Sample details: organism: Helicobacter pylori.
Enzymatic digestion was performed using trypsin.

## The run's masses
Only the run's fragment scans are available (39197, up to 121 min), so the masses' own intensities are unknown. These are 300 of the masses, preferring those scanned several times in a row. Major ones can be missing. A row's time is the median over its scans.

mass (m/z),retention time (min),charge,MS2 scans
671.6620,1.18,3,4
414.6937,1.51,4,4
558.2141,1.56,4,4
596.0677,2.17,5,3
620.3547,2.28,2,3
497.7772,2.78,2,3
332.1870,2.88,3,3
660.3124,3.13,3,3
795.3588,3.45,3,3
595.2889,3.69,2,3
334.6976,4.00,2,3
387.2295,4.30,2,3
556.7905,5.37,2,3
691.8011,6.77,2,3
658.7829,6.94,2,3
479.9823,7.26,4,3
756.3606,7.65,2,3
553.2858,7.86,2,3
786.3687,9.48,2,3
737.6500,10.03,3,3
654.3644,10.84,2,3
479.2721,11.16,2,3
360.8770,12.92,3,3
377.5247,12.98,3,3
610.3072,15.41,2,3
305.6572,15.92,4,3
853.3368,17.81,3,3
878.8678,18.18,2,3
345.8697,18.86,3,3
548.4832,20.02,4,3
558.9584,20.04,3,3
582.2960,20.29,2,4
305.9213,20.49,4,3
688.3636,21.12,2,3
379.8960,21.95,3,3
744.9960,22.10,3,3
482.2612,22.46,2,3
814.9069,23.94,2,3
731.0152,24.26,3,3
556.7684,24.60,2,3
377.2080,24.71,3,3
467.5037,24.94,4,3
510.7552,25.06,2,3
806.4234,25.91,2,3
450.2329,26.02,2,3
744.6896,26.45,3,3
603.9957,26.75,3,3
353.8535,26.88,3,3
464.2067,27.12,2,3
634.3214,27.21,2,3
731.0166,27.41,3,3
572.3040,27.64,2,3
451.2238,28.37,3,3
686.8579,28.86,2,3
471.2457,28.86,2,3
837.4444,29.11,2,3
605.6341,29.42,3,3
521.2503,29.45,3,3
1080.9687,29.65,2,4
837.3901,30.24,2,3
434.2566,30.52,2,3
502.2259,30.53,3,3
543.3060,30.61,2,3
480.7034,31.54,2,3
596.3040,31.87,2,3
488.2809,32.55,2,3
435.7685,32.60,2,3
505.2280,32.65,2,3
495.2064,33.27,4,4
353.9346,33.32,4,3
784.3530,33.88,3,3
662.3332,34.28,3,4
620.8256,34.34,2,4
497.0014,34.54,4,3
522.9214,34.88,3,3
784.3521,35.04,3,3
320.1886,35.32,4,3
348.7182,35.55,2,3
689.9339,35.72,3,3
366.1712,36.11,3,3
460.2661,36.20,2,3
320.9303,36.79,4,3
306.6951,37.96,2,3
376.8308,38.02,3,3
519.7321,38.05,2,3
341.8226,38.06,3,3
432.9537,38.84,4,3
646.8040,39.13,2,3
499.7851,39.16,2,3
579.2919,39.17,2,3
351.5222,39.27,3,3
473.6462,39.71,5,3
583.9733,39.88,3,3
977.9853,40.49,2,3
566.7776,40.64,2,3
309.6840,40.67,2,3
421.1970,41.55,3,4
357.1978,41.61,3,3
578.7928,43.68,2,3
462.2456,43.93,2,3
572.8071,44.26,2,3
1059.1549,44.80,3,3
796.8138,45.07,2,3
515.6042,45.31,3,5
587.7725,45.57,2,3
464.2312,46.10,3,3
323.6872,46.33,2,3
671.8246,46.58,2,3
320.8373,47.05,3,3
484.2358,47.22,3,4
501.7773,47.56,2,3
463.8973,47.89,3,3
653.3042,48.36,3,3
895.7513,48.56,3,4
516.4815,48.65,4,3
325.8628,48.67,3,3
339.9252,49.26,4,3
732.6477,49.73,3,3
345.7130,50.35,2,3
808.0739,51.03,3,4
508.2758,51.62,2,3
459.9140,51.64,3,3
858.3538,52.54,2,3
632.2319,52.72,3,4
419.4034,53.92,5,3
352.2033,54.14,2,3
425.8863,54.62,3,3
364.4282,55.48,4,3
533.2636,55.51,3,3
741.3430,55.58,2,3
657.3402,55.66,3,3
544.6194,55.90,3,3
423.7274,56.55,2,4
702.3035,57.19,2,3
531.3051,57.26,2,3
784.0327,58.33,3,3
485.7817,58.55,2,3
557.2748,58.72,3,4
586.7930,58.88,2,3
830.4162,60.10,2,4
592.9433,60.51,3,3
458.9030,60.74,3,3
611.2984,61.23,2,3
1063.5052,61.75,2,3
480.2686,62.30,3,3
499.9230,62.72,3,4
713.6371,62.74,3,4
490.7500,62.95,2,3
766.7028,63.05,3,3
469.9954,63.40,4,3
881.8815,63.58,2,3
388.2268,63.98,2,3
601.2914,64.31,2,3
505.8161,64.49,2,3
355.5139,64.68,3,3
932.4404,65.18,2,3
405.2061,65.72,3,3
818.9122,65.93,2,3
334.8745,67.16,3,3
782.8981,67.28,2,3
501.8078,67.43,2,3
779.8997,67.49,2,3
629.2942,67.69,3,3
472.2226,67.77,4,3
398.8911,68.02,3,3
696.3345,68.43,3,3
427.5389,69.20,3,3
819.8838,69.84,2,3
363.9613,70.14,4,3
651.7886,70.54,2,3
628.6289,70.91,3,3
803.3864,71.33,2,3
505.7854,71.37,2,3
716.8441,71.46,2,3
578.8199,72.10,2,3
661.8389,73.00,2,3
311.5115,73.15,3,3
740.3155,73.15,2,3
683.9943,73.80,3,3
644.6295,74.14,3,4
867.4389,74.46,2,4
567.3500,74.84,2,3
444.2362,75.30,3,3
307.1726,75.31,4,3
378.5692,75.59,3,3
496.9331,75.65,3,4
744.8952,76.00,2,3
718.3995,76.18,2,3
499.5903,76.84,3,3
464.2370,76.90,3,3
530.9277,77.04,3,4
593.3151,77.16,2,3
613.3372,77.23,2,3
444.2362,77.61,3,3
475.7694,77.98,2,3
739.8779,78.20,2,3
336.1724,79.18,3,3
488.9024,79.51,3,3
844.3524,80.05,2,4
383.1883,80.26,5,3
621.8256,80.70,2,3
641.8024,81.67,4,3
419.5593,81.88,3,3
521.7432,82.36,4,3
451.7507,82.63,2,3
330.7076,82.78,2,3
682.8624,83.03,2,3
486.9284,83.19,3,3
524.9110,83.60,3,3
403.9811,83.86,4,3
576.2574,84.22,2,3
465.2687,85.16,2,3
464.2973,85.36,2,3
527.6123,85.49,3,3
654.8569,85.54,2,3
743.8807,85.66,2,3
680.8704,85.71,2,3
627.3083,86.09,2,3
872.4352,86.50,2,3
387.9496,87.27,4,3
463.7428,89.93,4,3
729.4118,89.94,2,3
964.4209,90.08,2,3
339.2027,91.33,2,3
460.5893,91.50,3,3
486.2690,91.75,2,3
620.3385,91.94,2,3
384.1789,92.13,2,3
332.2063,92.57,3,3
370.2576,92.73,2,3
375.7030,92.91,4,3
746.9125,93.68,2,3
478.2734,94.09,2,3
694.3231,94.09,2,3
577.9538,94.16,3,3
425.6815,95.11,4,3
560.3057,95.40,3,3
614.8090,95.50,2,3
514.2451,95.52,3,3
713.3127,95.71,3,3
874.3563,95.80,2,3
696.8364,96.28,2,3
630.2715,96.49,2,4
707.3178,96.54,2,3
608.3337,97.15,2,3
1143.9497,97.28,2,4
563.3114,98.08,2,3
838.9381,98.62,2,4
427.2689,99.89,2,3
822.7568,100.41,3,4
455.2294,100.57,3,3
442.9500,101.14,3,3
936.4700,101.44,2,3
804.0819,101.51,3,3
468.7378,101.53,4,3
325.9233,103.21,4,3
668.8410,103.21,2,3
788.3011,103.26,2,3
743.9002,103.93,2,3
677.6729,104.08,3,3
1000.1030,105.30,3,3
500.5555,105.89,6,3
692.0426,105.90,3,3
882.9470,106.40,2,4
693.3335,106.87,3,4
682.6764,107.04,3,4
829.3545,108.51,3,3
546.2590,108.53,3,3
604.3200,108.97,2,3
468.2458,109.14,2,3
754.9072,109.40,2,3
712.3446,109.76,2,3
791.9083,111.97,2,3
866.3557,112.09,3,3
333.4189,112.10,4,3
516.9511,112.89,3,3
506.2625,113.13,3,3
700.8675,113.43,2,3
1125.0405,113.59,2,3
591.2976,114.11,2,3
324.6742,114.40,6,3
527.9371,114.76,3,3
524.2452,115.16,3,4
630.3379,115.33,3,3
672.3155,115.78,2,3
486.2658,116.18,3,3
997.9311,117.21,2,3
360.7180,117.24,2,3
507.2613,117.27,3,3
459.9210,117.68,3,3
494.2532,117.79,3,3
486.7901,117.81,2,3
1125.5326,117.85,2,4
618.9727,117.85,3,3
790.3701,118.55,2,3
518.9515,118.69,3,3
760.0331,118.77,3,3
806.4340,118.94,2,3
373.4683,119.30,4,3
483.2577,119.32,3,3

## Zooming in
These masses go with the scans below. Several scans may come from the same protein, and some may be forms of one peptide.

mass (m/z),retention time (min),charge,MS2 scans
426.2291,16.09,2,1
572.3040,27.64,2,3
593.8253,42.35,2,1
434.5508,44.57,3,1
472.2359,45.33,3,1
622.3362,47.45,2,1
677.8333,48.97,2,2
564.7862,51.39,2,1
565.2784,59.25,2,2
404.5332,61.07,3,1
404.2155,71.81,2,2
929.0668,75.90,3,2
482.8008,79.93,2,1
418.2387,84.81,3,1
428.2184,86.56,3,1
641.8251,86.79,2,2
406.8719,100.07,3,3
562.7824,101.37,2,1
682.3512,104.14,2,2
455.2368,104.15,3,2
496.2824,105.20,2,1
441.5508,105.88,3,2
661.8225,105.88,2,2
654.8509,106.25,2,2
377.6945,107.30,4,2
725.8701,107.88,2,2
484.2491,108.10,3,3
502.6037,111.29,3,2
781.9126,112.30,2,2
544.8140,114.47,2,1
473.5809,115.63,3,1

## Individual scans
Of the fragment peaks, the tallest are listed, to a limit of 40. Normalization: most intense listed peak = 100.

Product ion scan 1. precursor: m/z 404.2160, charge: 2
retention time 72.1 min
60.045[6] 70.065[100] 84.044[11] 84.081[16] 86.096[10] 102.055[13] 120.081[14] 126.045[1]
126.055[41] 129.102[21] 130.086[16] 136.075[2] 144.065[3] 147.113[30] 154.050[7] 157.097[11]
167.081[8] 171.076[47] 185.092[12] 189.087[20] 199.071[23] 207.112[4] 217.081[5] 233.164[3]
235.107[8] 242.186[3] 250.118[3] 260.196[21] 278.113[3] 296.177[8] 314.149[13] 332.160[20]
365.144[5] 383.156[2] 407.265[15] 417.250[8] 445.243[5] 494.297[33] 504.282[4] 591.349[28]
Candidates, best first:
1. ESPSFLK, 99%
Annotation: 60.045 imm S; 70.065 imm P; 84.044 imm E-H2O; 84.081 imm K-NH3; 86.096 imm L/I; 102.055 a1; 120.081 imm F; 129.102 y1-H2O; 130.086 y1-NH3; 147.113 y1; 157.097 int SP-CO; 167.081 int SP-H2O; 185.092 int SP; 189.087 a2; 199.071 b2-H2O; 207.112 int SF-CO; 217.081 b2; 235.107 int SF; 242.186 y2-H2O; 260.196 y2; 296.177 y5^2; 314.149 int PSF-H2O; 332.160 int PSF; 383.156 b4-H2O; 407.265 y3; 445.243 int PSFL; 494.297 y4; 591.349 y5

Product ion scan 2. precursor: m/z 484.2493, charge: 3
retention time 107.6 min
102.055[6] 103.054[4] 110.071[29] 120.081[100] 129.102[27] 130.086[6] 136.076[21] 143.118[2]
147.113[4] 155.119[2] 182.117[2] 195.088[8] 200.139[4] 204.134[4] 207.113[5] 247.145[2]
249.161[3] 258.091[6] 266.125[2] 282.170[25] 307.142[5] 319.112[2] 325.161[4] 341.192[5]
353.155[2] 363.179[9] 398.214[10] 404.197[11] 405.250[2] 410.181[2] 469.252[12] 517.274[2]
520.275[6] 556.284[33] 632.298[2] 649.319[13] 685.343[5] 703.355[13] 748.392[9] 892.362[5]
Candidates, best first:
1. KYIDEVFSAGHGK, 99%
Annotation: 102.055 imm E; 110.071 imm H; 120.081 imm F; 129.102 y1-H2O; 130.086 y1-NH3; 136.076 imm Y; 147.113 y1; 195.088 int GH; 204.134 y2; 247.145 int VF; 266.125 int AGH; 325.161 b5^2; 341.192 y3; 353.155 int SAGH; 398.214 y4; 405.250 b3; 469.252 y5; 520.275 b4; 556.284 y6; 632.298 b5-NH3; 649.319 b5; 685.343 y7-H2O; 703.355 y7; 748.392 b6

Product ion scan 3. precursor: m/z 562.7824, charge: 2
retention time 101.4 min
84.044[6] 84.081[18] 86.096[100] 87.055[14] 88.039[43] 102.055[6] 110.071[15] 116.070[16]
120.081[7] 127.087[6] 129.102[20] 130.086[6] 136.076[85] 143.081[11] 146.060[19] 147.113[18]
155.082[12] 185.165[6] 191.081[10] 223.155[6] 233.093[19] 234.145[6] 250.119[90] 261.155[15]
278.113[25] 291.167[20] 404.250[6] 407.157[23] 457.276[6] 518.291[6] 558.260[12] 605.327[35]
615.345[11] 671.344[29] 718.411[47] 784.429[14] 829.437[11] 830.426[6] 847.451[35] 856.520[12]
Candidates, best first:
1. NYELSNLGSK, 99%
Annotation: 84.044 imm E-H2O; 84.081 imm K-NH3; 86.096 imm L/I; 87.055 a1; 102.055 imm E; 129.102 y1-H2O; 130.086 y1-NH3; 136.076 imm Y; 147.113 y1; 234.145 y2; 250.119 a2; 278.113 b2; 291.167 y3; 404.250 y4; 407.157 b3; 518.291 y5; 605.327 y6; 718.411 y7; 829.437 y8-H2O; 830.426 y8-NH3; 847.451 y8

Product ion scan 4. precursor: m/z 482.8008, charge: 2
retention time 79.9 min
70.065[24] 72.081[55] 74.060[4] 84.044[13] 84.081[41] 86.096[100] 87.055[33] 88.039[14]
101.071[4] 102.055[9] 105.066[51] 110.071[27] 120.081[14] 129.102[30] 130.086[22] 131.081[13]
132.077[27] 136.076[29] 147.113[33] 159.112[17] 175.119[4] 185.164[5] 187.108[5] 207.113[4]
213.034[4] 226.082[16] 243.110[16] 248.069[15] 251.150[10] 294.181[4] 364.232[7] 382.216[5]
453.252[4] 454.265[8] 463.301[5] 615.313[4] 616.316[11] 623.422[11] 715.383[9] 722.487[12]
Candidates, best first:
1. NQVLHLIK, 90%
Annotation: 72.081 imm V; 84.044 imm Q-NH3; 84.081 imm K-NH3; 86.096 imm L/I; 87.055 a1; 101.071 imm Q; 110.071 imm H; 129.102 y1-H2O; 130.086 y1-NH3; 147.113 y1; 226.082 b2-NH3; 243.110 b2; 251.150 int LH; 364.232 int LHL; 463.301 int VLHL; 623.422 y5; 722.487 y6

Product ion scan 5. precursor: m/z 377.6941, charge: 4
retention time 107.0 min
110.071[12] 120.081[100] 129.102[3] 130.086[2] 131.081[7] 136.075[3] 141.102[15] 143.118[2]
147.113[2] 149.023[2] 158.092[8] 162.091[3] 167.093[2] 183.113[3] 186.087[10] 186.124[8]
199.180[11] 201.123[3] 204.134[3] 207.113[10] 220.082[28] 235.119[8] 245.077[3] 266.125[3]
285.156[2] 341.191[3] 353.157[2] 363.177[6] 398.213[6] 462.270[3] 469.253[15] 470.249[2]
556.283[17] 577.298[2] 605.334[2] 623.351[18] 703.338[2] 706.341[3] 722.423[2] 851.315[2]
Against scan 2, this peptide measures about 57.02 Da heavier. Recurring here: that scan's y1, y2, y3, y4, y5 and y6. Shifted by that mass: scan 2's b3 to 462.270, b4 to 577.298, b5 to 706.341.
Candidates, best first:
1. (+57.02)-KYIDEVFSAGHGK, 70%
2. K(+57.02)YIDEVFSAGHGK, 15%
Annotation, assuming the first: 110.071 imm H; 120.081 imm F; 129.102 y1-H2O; 130.086 y1-NH3; 136.075 imm Y; 147.113 y1; 186.124 b1; 204.134 y2; 235.119 y7^3; 245.077 int DE; 266.125 int AGH; 341.191 y3; 353.157 int SAGH; 398.213 y4; 462.270 b3; 469.253 y5; 556.283 y6; 577.298 b4; 706.341 b5

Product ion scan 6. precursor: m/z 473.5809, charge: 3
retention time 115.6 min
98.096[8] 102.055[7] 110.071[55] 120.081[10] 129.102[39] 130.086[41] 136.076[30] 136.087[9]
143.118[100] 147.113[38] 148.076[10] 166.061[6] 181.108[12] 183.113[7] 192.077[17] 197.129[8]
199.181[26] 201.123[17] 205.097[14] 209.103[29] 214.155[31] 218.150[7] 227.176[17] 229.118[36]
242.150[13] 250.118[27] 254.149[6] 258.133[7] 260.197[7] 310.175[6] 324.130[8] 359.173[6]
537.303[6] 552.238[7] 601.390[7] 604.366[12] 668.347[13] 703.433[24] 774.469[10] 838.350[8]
Candidates, best first:
1. AHDIDEHIDLIK, 99%
Annotation: 102.055 imm E; 110.071 imm H; 129.102 y1-H2O; 130.086 y1-NH3; 147.113 y1; 181.108 a2; 209.103 b2; 260.197 y2; 324.130 b3; 552.238 b5; 601.390 y5

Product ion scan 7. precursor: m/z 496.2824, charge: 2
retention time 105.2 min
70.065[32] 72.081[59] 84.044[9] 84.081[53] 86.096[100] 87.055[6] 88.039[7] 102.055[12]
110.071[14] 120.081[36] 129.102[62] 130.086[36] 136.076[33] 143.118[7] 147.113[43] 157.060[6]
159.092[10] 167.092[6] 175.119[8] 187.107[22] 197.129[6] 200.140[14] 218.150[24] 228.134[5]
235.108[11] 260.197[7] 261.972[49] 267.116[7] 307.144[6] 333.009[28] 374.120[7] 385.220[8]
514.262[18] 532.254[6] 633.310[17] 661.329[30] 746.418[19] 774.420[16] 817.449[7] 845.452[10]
Candidates, best first:
1. RLDEFLAK, 50%
2. RIDEFLAK, 50%
Annotation, assuming the first: 84.044 imm E-H2O; 84.081 imm K-NH3; 86.096 imm L/I; 88.039 imm D; 102.055 imm E; 120.081 imm F; 129.102 y1-H2O; 130.086 y1-NH3; 147.113 y1; 200.140 y2-H2O; 218.150 y2; 385.220 b3; 514.262 b4; 661.329 b5; 746.418 a6; 774.420 b6; 817.449 y7-H2O; 845.452 b7

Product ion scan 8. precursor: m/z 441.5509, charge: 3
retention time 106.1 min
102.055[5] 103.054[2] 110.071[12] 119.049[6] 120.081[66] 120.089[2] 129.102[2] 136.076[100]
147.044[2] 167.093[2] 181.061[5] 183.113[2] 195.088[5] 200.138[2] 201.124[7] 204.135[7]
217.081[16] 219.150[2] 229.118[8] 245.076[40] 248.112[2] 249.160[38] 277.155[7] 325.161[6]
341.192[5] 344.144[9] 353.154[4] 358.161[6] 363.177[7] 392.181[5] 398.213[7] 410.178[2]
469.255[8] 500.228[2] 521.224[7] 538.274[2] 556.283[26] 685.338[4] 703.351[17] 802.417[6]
Relative to scan 2, the neutral mass is about 128.10 Da lighter. Recurring here: scan 2's y2, y3, y4, y5, y6 and y7. Moved by the same mass: that scan's b3 to 277.155 (b2 here), b4 to 392.181 (b3 here), b5 to 521.224 (b4 here).
Candidates, best first:
1. YIDEVFSAGHGK, 99%
Annotation: 102.055 imm E; 110.071 imm H; 120.081 imm F; 129.102 y1-H2O; 136.076 imm Y; 167.093 int GH-CO; 195.088 int GH; 201.124 int ID-CO; 204.135 y2; 217.081 int DE-CO; 229.118 int ID; 245.076 int DE; 249.160 a2; 277.155 b2; 341.192 y3; 344.144 int DEV; 353.154 int SAGH; 358.161 int IDE; 392.181 b3; 398.213 y4; 469.255 y5; 521.224 b4; 538.274 y6-H2O; 556.283 y6; 685.338 y7-H2O; 703.351 y7; 802.417 y8

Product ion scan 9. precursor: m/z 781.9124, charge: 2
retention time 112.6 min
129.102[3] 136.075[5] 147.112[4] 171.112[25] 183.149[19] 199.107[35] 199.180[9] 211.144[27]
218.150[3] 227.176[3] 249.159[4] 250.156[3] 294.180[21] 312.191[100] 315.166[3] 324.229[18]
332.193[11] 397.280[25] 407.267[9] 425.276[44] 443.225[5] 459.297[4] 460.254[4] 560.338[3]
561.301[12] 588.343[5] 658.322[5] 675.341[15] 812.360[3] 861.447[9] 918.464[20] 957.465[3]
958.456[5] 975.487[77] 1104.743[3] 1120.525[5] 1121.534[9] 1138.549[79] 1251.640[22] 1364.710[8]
Candidates, best first:
1. TPLLYGGSVNTQNAK, 99%
Annotation: 129.102 y1-H2O; 136.075 imm Y; 147.112 y1; 171.112 a2; 183.149 int PL-CO; 199.107 b2; 199.180 int LL-CO; 211.144 int PL; 218.150 y2; 227.176 int LL; 294.180 b3-H2O; 312.191 b3; 315.166 y3-NH3; 324.229 int PLL; 332.193 y3; 397.280 a4; 407.267 b4-H2O; 425.276 b4; 443.225 y4-NH3; 460.254 y4; 561.301 y5; 588.343 b5; 658.322 y6-NH3; 675.341 y6; 861.447 y8; 918.464 y9; 957.465 y10-H2O; 958.456 y10-NH3; 975.487 y10; 1120.525 y11-H2O; 1121.534 y11-NH3; 1138.549 y11; 1251.640 y12; 1364.710 y13

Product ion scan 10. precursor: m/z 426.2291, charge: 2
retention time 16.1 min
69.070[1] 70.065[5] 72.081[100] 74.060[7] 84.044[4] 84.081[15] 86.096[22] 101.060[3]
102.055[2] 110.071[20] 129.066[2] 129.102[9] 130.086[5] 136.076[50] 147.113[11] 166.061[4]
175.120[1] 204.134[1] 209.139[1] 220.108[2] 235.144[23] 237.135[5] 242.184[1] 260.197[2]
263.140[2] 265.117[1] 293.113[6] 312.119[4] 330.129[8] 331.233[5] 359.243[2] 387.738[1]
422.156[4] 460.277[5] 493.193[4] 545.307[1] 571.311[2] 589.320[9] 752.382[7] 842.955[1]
Candidates, best first:
1. VYEEAIK, 99%
Annotation: 72.081 imm V; 84.044 imm E-H2O; 84.081 imm K-NH3; 86.096 imm L/I; 102.055 imm E; 129.102 y1-H2O; 130.086 y1-NH3; 136.076 imm Y; 147.113 y1; 235.144 a2; 242.184 y2-H2O; 260.197 y2; 263.140 b2; 265.117 int YE-CO; 293.113 int YE; 312.119 int EEA-H2O; 330.129 int EEA; 331.233 y3; 422.156 int YEE; 460.277 y4; 493.193 int YEEA; 571.311 y5-H2O; 589.320 y5; 752.382 y6

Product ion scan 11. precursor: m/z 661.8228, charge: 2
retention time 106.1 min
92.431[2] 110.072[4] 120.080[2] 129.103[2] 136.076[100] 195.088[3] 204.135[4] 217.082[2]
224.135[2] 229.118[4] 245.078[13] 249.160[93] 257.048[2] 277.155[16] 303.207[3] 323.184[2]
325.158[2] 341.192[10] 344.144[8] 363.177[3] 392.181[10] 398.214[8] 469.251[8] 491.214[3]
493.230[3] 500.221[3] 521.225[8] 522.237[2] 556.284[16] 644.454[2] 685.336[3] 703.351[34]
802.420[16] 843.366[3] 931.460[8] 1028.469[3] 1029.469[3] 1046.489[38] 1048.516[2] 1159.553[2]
Same neutral mass as scan 8, at another charge and at about the same time. The peaks in common include scan 8's b4, y2, y3, y4, y5, y6, y7 and y8.
Candidates, best first:
1. YIDEVFSAGHGK, 99%
Annotation: 110.072 imm H; 120.080 imm F; 129.103 y1-H2O; 136.076 imm Y; 195.088 int GH; 204.135 y2; 217.082 int DE-CO; 229.118 int ID; 245.078 int DE; 249.160 a2; 277.155 b2; 323.184 y3-H2O; 341.192 y3; 344.144 int DEV; 392.181 b3; 398.214 y4; 469.251 y5; 491.214 int DEVF; 493.230 a4; 521.225 b4; 556.284 y6; 685.336 y7-H2O; 703.351 y7; 802.420 y8; 931.460 y9; 1028.469 y10-H2O; 1029.469 y10-NH3; 1046.489 y10

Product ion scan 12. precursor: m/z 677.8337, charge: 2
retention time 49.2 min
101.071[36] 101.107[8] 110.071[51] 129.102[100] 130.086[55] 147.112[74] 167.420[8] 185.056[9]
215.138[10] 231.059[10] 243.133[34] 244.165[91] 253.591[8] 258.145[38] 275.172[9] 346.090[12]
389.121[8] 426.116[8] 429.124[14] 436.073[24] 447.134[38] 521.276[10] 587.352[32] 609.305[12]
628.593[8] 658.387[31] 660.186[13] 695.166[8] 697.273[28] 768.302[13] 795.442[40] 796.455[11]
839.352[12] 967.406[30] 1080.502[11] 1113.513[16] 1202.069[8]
Candidates, best first:
1. DDDTLHAAQLQK, 99%
Annotation: 101.071 imm Q; 101.107 imm K; 110.071 imm H; 129.102 y1-H2O; 130.086 y1-NH3; 147.112 y1; 215.138 int TL; 231.059 b2; 258.145 y2-NH3; 275.172 y2; 346.090 b3; 429.124 b4-H2O; 447.134 b4; 587.352 y5; 658.387 y6; 697.273 b6; 768.302 b7; 795.442 y7; 839.352 b8; 967.406 b9; 1080.502 b10

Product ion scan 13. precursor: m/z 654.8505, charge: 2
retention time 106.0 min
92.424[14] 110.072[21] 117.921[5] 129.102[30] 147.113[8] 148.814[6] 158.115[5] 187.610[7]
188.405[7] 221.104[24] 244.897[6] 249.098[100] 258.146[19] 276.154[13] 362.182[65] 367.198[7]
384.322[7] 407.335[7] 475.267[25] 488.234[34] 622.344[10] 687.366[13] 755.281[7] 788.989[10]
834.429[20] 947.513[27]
Candidates, best first:
1. (-17.03)-QHILFAKPDEK, 99%
Annotation: 110.072 imm H; 129.102 y1-H2O; 147.113 y1; 221.104 a2; 249.098 b2; 258.146 y2-H2O; 276.154 y2; 362.182 b3; 475.267 b4; 488.234 y4; 622.344 b5; 687.366 y6; 834.429 y7; 947.513 y8

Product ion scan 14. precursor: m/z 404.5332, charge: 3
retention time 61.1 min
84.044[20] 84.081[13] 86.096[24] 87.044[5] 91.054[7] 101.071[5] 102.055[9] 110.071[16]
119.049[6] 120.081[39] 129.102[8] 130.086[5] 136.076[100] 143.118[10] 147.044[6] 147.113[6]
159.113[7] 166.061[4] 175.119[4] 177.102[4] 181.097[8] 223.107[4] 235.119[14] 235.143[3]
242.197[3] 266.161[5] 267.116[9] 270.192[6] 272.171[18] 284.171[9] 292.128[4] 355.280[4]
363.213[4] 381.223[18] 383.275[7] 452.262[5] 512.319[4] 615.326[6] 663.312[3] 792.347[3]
Candidates, best first:
1. YQTGFYAPHK, 99%
Annotation: 84.044 imm Q-NH3; 84.081 imm K-NH3; 101.071 imm Q; 110.071 imm H; 120.081 imm F; 129.102 y1-H2O; 130.086 y1-NH3; 136.076 imm Y; 147.113 y1; 235.119 int PH; 266.161 y2-H2O; 284.171 y2; 292.128 b2; 363.213 y3-H2O; 381.223 y3; 452.262 y4; 615.326 y5

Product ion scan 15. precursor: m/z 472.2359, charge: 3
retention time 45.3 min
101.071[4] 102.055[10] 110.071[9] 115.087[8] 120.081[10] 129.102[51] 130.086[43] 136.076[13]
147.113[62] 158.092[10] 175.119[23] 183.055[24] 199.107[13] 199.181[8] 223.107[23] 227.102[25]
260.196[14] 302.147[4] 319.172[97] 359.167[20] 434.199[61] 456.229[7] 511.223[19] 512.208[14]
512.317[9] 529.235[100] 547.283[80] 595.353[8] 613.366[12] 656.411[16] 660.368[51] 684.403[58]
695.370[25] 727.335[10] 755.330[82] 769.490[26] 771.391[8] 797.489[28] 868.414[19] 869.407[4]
Candidates, best first:
1. ERENPEILN(+0.98)GSR, 99%
Annotation: 102.055 a1; 158.092 y1-NH3; 175.119 y1; 199.107 int PE-CO; 227.102 int PE; 302.147 y3-NH3; 319.172 y3; 434.199 y4; 511.223 b4-H2O; 512.208 b4-NH3; 529.235 b4; 547.283 y5; 660.368 y6; 727.335 a6; 755.330 b6; 771.391 y7-H2O; 868.414 b7

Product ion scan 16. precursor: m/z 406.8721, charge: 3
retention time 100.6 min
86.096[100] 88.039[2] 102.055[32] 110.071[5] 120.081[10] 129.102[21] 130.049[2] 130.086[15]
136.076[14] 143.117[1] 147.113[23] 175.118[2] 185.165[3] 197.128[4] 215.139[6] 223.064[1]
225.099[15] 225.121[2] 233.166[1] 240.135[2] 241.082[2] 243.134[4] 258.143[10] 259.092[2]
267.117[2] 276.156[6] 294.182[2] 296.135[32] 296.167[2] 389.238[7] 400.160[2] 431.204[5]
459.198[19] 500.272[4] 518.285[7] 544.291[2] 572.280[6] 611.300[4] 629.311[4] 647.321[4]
Candidates, best first:
1. SHAYLEELEK, 99%
Annotation: 86.096 imm L/I; 102.055 imm E; 110.071 imm H; 129.102 y1-H2O; 130.086 y1-NH3; 136.076 imm Y; 147.113 y1; 215.139 int LE-CO; 225.099 b2; 241.082 int EE-H2O; 243.134 int LE; 258.143 y2-H2O; 259.092 int EE; 276.156 y2; 296.135 b3; 389.238 y3; 431.204 a4; 459.198 b4; 500.272 y4-H2O; 518.285 y4; 544.291 a5; 572.280 b5; 629.311 y5-H2O; 647.321 y5

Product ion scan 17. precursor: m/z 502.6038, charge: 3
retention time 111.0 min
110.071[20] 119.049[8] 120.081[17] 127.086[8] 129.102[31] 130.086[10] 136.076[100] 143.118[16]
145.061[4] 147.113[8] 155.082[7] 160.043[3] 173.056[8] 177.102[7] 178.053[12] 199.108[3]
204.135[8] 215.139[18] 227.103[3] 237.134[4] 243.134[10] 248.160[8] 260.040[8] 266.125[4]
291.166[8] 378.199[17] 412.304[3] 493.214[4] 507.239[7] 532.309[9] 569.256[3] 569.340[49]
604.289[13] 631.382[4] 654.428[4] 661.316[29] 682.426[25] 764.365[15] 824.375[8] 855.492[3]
Candidates, best first:
1. GRIIEIYGPESSGK, 99%
Annotation: 127.086 int GP-CO; 129.102 y1-H2O; 130.086 y1-NH3; 136.076 imm Y; 145.061 int SG; 147.113 y1; 155.082 int GP; 199.108 int PE-CO; 204.135 y2; 215.139 int IE-CO; 227.103 int PE; 243.134 int IE; 291.166 y3; 378.199 y4; 507.239 y5; 569.340 b5; 604.289 y6; 654.428 a6; 661.316 y7; 682.426 b6; 824.375 y8

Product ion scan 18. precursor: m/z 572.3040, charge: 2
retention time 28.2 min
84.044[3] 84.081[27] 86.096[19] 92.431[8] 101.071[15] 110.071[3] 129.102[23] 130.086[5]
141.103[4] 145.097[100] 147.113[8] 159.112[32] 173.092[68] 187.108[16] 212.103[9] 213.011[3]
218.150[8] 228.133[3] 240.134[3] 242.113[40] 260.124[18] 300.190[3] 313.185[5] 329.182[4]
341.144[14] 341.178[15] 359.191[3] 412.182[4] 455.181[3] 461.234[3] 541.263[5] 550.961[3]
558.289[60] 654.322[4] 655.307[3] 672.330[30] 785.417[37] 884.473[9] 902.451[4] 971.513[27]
Candidates, best first:
1. TASVLNPNEAK, 99%
Annotation: 84.044 imm E-H2O; 84.081 imm K-NH3; 86.096 imm L/I; 129.102 y1-H2O; 130.086 y1-NH3; 145.097 a2; 147.113 y1; 159.112 int SV-CO; 173.092 b2; 187.108 int SV; 212.103 int NP; 218.150 y2; 228.133 int LN; 242.113 b3-H2O; 260.124 b3; 300.190 int SVL; 329.182 y3-H2O; 341.144 int PNE; 341.178 b4-H2O; 359.191 b4; 412.182 int PNEA; 461.234 y4; 541.263 y5-NH3; 558.289 y5; 654.322 y6-H2O; 655.307 y6-NH3; 672.330 y6; 785.417 y7; 884.473 y8; 971.513 y9

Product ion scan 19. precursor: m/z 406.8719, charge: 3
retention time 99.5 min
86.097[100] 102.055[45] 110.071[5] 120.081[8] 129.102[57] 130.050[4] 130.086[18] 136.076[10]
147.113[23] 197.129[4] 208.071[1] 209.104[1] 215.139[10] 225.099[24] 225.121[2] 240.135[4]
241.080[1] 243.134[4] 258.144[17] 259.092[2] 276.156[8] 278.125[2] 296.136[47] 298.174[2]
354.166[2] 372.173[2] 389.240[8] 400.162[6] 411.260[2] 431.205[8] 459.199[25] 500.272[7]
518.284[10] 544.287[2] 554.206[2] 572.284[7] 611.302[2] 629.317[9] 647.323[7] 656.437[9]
Same precursor as scan 16. The peaks in common include that scan's b3, b4, b5, y1, y2, y3, y4 and y5.
Candidates, best first:
1. SHAYLEELEK, 99%
Annotation: 86.097 imm L/I; 102.055 imm E; 110.071 imm H; 129.102 y1-H2O; 130.086 y1-NH3; 136.076 imm Y; 147.113 y1; 209.104 int HA; 215.139 int LE-CO; 225.099 b2; 241.080 int EE-H2O; 243.134 int LE; 258.144 y2-H2O; 259.092 int EE; 276.156 y2; 278.125 b3-H2O; 296.136 b3; 389.240 y3; 431.205 a4; 459.199 b4; 500.272 y4-H2O; 518.284 y4; 544.287 a5; 572.284 b5; 629.317 y5-H2O; 647.323 y5

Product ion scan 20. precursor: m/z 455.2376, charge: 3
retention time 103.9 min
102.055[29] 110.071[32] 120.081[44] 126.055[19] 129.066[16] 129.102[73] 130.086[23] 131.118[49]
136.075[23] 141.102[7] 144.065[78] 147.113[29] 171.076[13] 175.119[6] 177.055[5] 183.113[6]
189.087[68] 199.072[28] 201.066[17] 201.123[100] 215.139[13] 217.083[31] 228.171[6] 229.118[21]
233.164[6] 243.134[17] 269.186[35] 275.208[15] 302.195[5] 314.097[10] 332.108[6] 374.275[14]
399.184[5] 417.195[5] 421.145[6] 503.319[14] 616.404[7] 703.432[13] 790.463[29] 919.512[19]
Candidates, best first:
1. DTDLESSLEVKK, 99%
Annotation: 102.055 imm E; 129.102 y1-H2O; 130.086 y1-NH3; 147.113 y1; 189.087 a2; 199.072 b2-H2O; 217.083 b2; 275.208 y2; 314.097 b3-H2O; 332.108 b3; 374.275 y3; 417.195 int LESS; 503.319 y4; 616.404 y5; 703.432 y6; 790.463 y7; 919.512 y8

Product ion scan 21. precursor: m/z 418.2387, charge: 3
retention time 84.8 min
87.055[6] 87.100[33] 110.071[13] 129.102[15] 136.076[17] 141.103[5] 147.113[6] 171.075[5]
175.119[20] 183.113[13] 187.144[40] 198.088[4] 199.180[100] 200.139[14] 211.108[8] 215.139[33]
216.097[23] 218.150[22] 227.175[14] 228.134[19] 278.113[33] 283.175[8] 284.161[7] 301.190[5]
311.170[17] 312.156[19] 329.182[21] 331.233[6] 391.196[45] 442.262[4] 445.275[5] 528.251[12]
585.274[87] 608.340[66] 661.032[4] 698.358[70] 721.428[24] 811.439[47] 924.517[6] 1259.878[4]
Candidates, best first:
1. INTLLIGHSER, 99%
Annotation: 87.055 imm N; 110.071 imm H; 175.119 y1; 187.144 int TL-CO; 198.088 int NT-H2O; 199.180 int LL-CO; 200.139 a2; 211.108 b2-NH3; 215.139 int TL; 216.097 int NT; 227.175 int LL; 228.134 b2; 301.190 a3; 311.170 b3-H2O; 312.156 b3-NH3; 329.182 b3; 391.196 y3; 442.262 b4; 528.251 y4; 585.274 y5; 698.358 y6; 811.439 y7; 924.517 y8

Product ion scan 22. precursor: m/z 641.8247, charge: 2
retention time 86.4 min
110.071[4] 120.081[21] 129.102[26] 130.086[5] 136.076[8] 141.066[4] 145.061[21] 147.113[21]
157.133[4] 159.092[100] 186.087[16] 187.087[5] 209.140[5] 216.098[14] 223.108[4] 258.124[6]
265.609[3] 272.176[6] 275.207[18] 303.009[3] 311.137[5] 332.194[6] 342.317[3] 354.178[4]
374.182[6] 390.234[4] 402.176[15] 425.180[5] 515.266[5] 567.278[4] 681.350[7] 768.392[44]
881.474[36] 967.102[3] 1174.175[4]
Candidates, best first:
1. SGAWLSYQDKK, 99%
Annotation: 129.102 y1-H2O; 130.086 y1-NH3; 136.076 imm Y; 145.061 b2; 147.113 y1; 159.092 imm W; 216.098 b3; 258.124 int AW; 275.207 y2; 374.182 a4; 390.234 y3; 402.176 b4; 515.266 b5; 681.350 y5; 768.392 y6; 881.474 y7

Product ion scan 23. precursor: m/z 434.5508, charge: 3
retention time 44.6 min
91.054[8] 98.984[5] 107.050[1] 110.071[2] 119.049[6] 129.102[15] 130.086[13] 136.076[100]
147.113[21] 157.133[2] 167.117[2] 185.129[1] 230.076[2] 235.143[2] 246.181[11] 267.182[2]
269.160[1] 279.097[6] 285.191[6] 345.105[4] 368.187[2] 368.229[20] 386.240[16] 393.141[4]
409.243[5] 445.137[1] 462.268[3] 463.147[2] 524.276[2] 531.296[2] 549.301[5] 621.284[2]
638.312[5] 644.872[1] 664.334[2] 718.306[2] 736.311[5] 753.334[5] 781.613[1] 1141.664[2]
Candidates, best first: no reliable match

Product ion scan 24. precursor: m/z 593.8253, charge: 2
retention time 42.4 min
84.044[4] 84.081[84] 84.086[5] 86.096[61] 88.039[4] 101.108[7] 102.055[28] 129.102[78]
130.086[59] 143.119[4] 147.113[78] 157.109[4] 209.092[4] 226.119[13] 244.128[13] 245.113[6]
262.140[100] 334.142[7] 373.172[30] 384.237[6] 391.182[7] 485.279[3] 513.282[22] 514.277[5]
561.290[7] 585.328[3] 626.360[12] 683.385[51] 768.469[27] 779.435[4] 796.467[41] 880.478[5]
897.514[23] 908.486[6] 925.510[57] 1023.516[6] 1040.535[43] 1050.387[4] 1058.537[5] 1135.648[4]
Candidates, best first:
1. RVQELGLEDK, 99%
Annotation: 84.044 imm E-H2O; 84.081 imm K-NH3; 86.096 imm L/I; 88.039 imm D; 101.108 imm K; 102.055 imm E; 129.102 y1-H2O; 130.086 y1-NH3; 147.113 y1; 244.128 y2-H2O; 245.113 y2-NH3; 262.140 y2; 373.172 y3-H2O; 384.237 b3; 391.182 y3; 513.282 b4; 561.290 y5; 626.360 b5; 683.385 b6; 768.469 a7; 779.435 b7-NH3; 796.467 b7; 897.514 a8; 908.486 b8-NH3; 925.510 b8; 1023.516 b9-NH3; 1040.535 b9

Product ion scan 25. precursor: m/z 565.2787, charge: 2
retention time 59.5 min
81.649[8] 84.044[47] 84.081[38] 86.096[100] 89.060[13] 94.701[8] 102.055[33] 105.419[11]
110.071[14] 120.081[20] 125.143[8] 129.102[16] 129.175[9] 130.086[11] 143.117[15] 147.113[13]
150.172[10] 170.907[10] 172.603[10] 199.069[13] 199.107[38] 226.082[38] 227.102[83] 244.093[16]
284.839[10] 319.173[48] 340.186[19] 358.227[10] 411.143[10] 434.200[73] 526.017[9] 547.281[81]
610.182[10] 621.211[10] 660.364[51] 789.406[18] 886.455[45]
Compared with scan 15, this peptide measures about 285.14 Da lighter. Recurring here: scan 15's y3, y4, y5 and y6. Shifted by that mass: that scan's b4 to 244.093 (b2 here).
Candidates, best first:
1. ENPEILN(+0.98)GSR, 99%
Annotation: 84.044 imm E-H2O; 86.096 imm L/I; 102.055 a1; 199.107 int PE-CO; 226.082 b2-H2O; 227.102 int PE; 244.093 b2; 319.173 y3; 340.186 int PEI; 434.200 y4; 547.281 y5; 660.364 y6; 789.406 y7; 886.455 y8

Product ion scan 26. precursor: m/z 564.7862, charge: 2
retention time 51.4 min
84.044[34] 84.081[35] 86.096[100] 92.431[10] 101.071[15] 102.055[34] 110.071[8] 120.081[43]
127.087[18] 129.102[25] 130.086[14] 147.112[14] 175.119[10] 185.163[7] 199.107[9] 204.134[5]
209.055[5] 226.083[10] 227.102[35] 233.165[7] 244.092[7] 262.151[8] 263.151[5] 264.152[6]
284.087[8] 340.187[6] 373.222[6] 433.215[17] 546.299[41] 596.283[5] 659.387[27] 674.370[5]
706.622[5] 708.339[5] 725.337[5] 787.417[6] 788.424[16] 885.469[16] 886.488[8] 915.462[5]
Relative to scan 25, this peptide measures about 0.98 Da lighter. Recurring here: scan 25's b2. Moved by the same mass: that scan's y4 to 433.215, y5 to 546.299, y6 to 659.387, y7 to 788.424, y8 to 885.469.
Candidates, best first:
1. ENPEILNGSR, 99%
Annotation: 84.044 imm E-H2O; 86.096 imm L/I; 102.055 a1; 175.119 y1; 199.107 int PE-CO; 226.083 b2-H2O; 227.102 int PE; 244.092 b2; 262.151 y2; 340.187 int PEI; 433.215 y4; 546.299 y5; 659.387 y6; 788.424 y7; 885.469 y8

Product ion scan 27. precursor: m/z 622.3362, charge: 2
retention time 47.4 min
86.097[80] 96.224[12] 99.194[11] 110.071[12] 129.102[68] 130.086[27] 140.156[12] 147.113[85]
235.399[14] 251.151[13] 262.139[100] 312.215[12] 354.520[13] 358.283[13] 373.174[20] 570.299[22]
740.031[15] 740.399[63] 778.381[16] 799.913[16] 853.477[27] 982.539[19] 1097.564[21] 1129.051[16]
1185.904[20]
Candidates, best first:
1. (+57.02)-RVQELGLEDK, 45%
2. RVQE(+57.02)LGLEDK, 20%
Annotation, assuming the first: 86.097 imm L/I; 129.102 y1-H2O; 130.086 y1-NH3; 147.113 y1; 262.139 y2; 373.174 y3-H2O; 570.299 b4; 740.399 b6; 853.477 b7; 982.539 b8; 1097.564 b9

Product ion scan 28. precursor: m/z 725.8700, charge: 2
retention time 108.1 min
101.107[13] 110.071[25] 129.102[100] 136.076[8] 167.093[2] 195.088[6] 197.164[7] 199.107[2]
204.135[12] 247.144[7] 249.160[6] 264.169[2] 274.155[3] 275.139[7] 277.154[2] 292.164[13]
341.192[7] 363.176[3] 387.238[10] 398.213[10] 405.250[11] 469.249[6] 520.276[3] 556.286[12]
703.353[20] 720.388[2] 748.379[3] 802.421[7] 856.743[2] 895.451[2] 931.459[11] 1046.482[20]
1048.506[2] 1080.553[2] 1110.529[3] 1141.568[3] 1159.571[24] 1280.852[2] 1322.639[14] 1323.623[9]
Same neutral mass as scan 2, in a different charge state. The peaks in common include that scan's b4, b6, y2, y3, y4, y5, y6 and y7.
Candidates, best first:
1. KYIDEVFSAGHGK, 99%
Annotation: 101.107 a1; 110.071 imm H; 129.102 y1-H2O; 136.076 imm Y; 167.093 int GH-CO; 195.088 int GH; 204.135 y2; 247.144 int VF; 249.160 int YI-CO; 264.169 a2; 274.155 b2-H2O; 275.139 b2-NH3; 277.154 int YI; 292.164 b2; 341.192 y3; 387.238 b3-H2O; 398.213 y4; 405.250 b3; 469.249 y5; 520.276 b4; 556.286 y6; 703.353 y7; 720.388 a6; 748.379 b6; 802.421 y8; 895.451 b7; 931.459 y9; 1046.482 y10; 1110.529 b10; 1141.568 y11-H2O; 1159.571 y11; 1322.639 y12

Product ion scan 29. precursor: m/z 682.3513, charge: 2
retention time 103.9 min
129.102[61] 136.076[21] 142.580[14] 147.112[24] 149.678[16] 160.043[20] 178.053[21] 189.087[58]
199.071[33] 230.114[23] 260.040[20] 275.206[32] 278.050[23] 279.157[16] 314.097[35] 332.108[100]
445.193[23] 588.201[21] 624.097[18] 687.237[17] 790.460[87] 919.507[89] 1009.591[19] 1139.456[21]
Same neutral mass as scan 20, in a different charge state and at about the same time. Shared peaks include scan 20's b3, y1, y2, y7 and y8.
Candidates, best first:
1. DTDLESSLEVKK, 90%
Annotation: 129.102 y1-H2O; 147.112 y1; 189.087 a2; 199.071 b2-H2O; 275.206 y2; 314.097 b3-H2O; 332.108 b3; 445.193 b4; 790.460 y7; 919.507 y8

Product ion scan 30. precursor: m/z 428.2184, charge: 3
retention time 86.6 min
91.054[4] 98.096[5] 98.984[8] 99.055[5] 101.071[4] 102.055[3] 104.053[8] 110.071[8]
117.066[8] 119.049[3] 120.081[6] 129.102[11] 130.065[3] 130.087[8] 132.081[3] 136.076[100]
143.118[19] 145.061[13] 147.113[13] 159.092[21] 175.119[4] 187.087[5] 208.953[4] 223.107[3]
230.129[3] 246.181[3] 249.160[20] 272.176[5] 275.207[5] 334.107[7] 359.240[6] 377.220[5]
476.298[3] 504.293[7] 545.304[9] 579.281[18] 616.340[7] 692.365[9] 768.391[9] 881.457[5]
Same neutral mass as scan 22, in a different charge state and at about the same time. Shared peaks include scan 22's b2, y1, y2 and y6.
Candidates, best first:
1. SGAWLSYQDKK, 99%
Annotation: 101.071 imm Q; 117.066 a2; 129.102 y1-H2O; 130.087 y1-NH3; 136.076 imm Y; 145.061 b2; 147.113 y1; 159.092 imm W; 275.207 y2; 768.391 y6

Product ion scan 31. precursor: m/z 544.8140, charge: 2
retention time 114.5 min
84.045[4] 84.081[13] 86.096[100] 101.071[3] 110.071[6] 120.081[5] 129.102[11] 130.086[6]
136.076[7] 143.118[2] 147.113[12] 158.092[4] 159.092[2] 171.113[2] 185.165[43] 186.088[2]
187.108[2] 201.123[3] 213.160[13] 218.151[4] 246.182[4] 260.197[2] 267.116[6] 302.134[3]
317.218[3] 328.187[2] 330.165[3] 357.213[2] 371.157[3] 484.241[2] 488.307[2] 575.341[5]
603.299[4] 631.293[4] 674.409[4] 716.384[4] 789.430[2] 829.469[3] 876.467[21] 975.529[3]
Candidates, best first:
1. IVSDVSLEVK, 99%
Annotation: 84.045 imm E-H2O; 84.081 imm K-NH3; 86.096 imm L/I; 129.102 y1-H2O; 130.086 y1-NH3; 147.113 y1; 185.165 a2; 187.108 int VS; 201.123 int SL; 213.160 b2; 246.182 y2; 302.134 int VSD; 330.165 int SLE; 357.213 y3-H2O; 488.307 y4; 575.341 y5; 674.409 y6; 789.430 y7; 876.467 y8; 975.529 y9

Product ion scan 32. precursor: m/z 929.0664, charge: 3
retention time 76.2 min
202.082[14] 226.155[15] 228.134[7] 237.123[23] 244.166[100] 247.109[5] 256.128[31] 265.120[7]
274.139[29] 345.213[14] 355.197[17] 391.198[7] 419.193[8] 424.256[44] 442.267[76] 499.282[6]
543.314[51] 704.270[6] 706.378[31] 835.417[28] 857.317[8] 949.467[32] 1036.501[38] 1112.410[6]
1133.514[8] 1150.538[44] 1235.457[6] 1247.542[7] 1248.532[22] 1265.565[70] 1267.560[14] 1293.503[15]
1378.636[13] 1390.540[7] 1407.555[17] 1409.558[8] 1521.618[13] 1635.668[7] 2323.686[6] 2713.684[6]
Candidates, best first:
1. TATYSNSHDNSDNLDNSNEYTPTPK, 99%
Annotation: 202.082 int SN; 226.155 y2-H2O; 228.134 int NL; 237.123 int TY-CO; 244.166 y2; 247.109 int TY-H2O; 256.128 b3-H2O; 265.120 int TY; 274.139 b3; 345.213 y3; 419.193 b4-H2O; 424.256 y4-H2O; 442.267 y4; 543.314 y5; 704.270 b13^2; 706.378 y6; 835.417 y7; 949.467 y8; 1036.501 y9; 1133.514 y10-NH3; 1150.538 y10; 1247.542 y11-H2O; 1248.532 y11-NH3; 1265.565 y11; 1293.503 b12; 1378.636 y12; 1390.540 b13-NH3; 1407.555 b13; 1635.668 b15

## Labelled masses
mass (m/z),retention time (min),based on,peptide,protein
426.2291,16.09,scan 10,VYEEAIK,Glycosyltransferase family 4 protein (A0ABD7CDQ9)
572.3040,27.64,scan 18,TASVLNPNEAK,ffh
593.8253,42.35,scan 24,RVQELGLEDK,cfaS
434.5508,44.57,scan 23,unknown,-
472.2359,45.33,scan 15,ERENPEILN(+0.98)GSR,ffh
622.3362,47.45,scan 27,(+57.02)-RVQELGLEDK (only a guess),"cfaS, if the peptide is right"
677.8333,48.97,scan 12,DDDTLHAAQLQK,cfaS
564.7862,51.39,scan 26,ENPEILNGSR,ffh
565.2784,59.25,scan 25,ENPEILN(+0.98)GSR,ffh
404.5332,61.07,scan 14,YQTGFYAPHK,Aminotransferase class V-fold PLP-dependent enzyme (A0A7K1P104)
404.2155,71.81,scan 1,ESPSFLK,tpiA
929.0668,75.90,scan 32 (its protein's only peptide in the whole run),TATYSNSHDNSDNLDNSNEYTPTPK,Nucleotidyl transferase AbiEii/AbiGii toxin family protein (A0ABD4B7X6) (rests on one peptide)
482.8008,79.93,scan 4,NQVLHLIK,Pseudouridine synthase (A0ABD7CCW5)
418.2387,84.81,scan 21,INTLLIGHSER,tpiA
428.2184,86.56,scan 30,SGAWLSYQDKK,recA
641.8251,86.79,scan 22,SGAWLSYQDKK,recA
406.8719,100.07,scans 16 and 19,SHAYLEELEK,tpiA
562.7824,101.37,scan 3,NYELSNLGSK,Pseudouridine synthase (A0ABD7CCW5)
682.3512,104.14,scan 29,DTDLESSLEVKK,ffh
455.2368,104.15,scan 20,DTDLESSLEVKK,ffh
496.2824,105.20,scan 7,RLDEFLAK (I or L uncertain),Pseudouridine synthase (A0ABD7CCW5) (or a close relative)
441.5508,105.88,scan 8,YIDEVFSAGHGK,NAD(P)H-dependent oxidoreductase (A0A5M8VN75)
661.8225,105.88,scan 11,YIDEVFSAGHGK,NAD(P)H-dependent oxidoreductase (A0A5M8VN75)
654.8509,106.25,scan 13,(-17.03)-QHILFAKPDEK,Glycosyltransferase family 4 protein (A0ABD7CDQ9)
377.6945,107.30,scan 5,(+57.02)-KYIDEVFSAGHGK (site uncertain),NAD(P)H-dependent oxidoreductase (A0A5M8VN75)
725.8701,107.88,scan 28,KYIDEVFSAGHGK,NAD(P)H-dependent oxidoreductase (A0A5M8VN75)
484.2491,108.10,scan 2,KYIDEVFSAGHGK,NAD(P)H-dependent oxidoreductase (A0A5M8VN75)
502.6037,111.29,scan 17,GRIIEIYGPESSGK,recA
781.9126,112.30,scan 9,TPLLYGGSVNTQNAK,a variant or close relative of tpiA
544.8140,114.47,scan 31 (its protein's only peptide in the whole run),IVSDVSLEVK,ABC transporter (A0A1A9HF88) (rests on one peptide)
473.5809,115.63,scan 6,AHDIDEHIDLIK,dihydropteroate synthase (A0AAX0RHX2)

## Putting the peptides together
- Scans 1, 9, 16, 19 and 21: 4 peptides of Triosephosphate isomerase (tpiA, A0ABD7CBL9) or of its close relatives.
- Scans 2, 5, 8, 11 and 28: 2 peptides of NAD(P)H-dependent oxidoreductase (F7218_07480, A0A5M8VN75). These scans cover residues 80-92 of its 194 residues.
- Scans 3, 4 and 7: 3 peptides of Pseudouridine synthase (HGK51_03645, A0ABD7CCW5). These scans cover residues 13-20, 27-34 and 117-126 of its 327 residues. 1 of the peptides could also come from a close relative.
- Scans 10 and 13: 2 peptides of Glycosyltransferase family 4 protein (HGK51_04875, A0ABD7CDQ9). These scans cover residues 70-80 and 370-376 of its 389 residues.
- Scans 12 and 24: 2 peptides of Cyclopropane fatty acid synthase (cfaS, A0AAW8XGQ5). These scans cover residues 138-149 and 203-212 of its 389 residues. Scan 27 may belong here too.
- Scans 15, 18, 20, 25, 26 and 29: 4 peptides of Signal recognition particle protein (ffh, Q9ZK62). These scans cover residues 299-309, 357-368 and 380-391 of its 448 residues.
- Scans 17, 22 and 30: 2 peptides of Protein RecA (recA, P42445). These scans cover residues 60-73 and 289-299 of its 347 residues.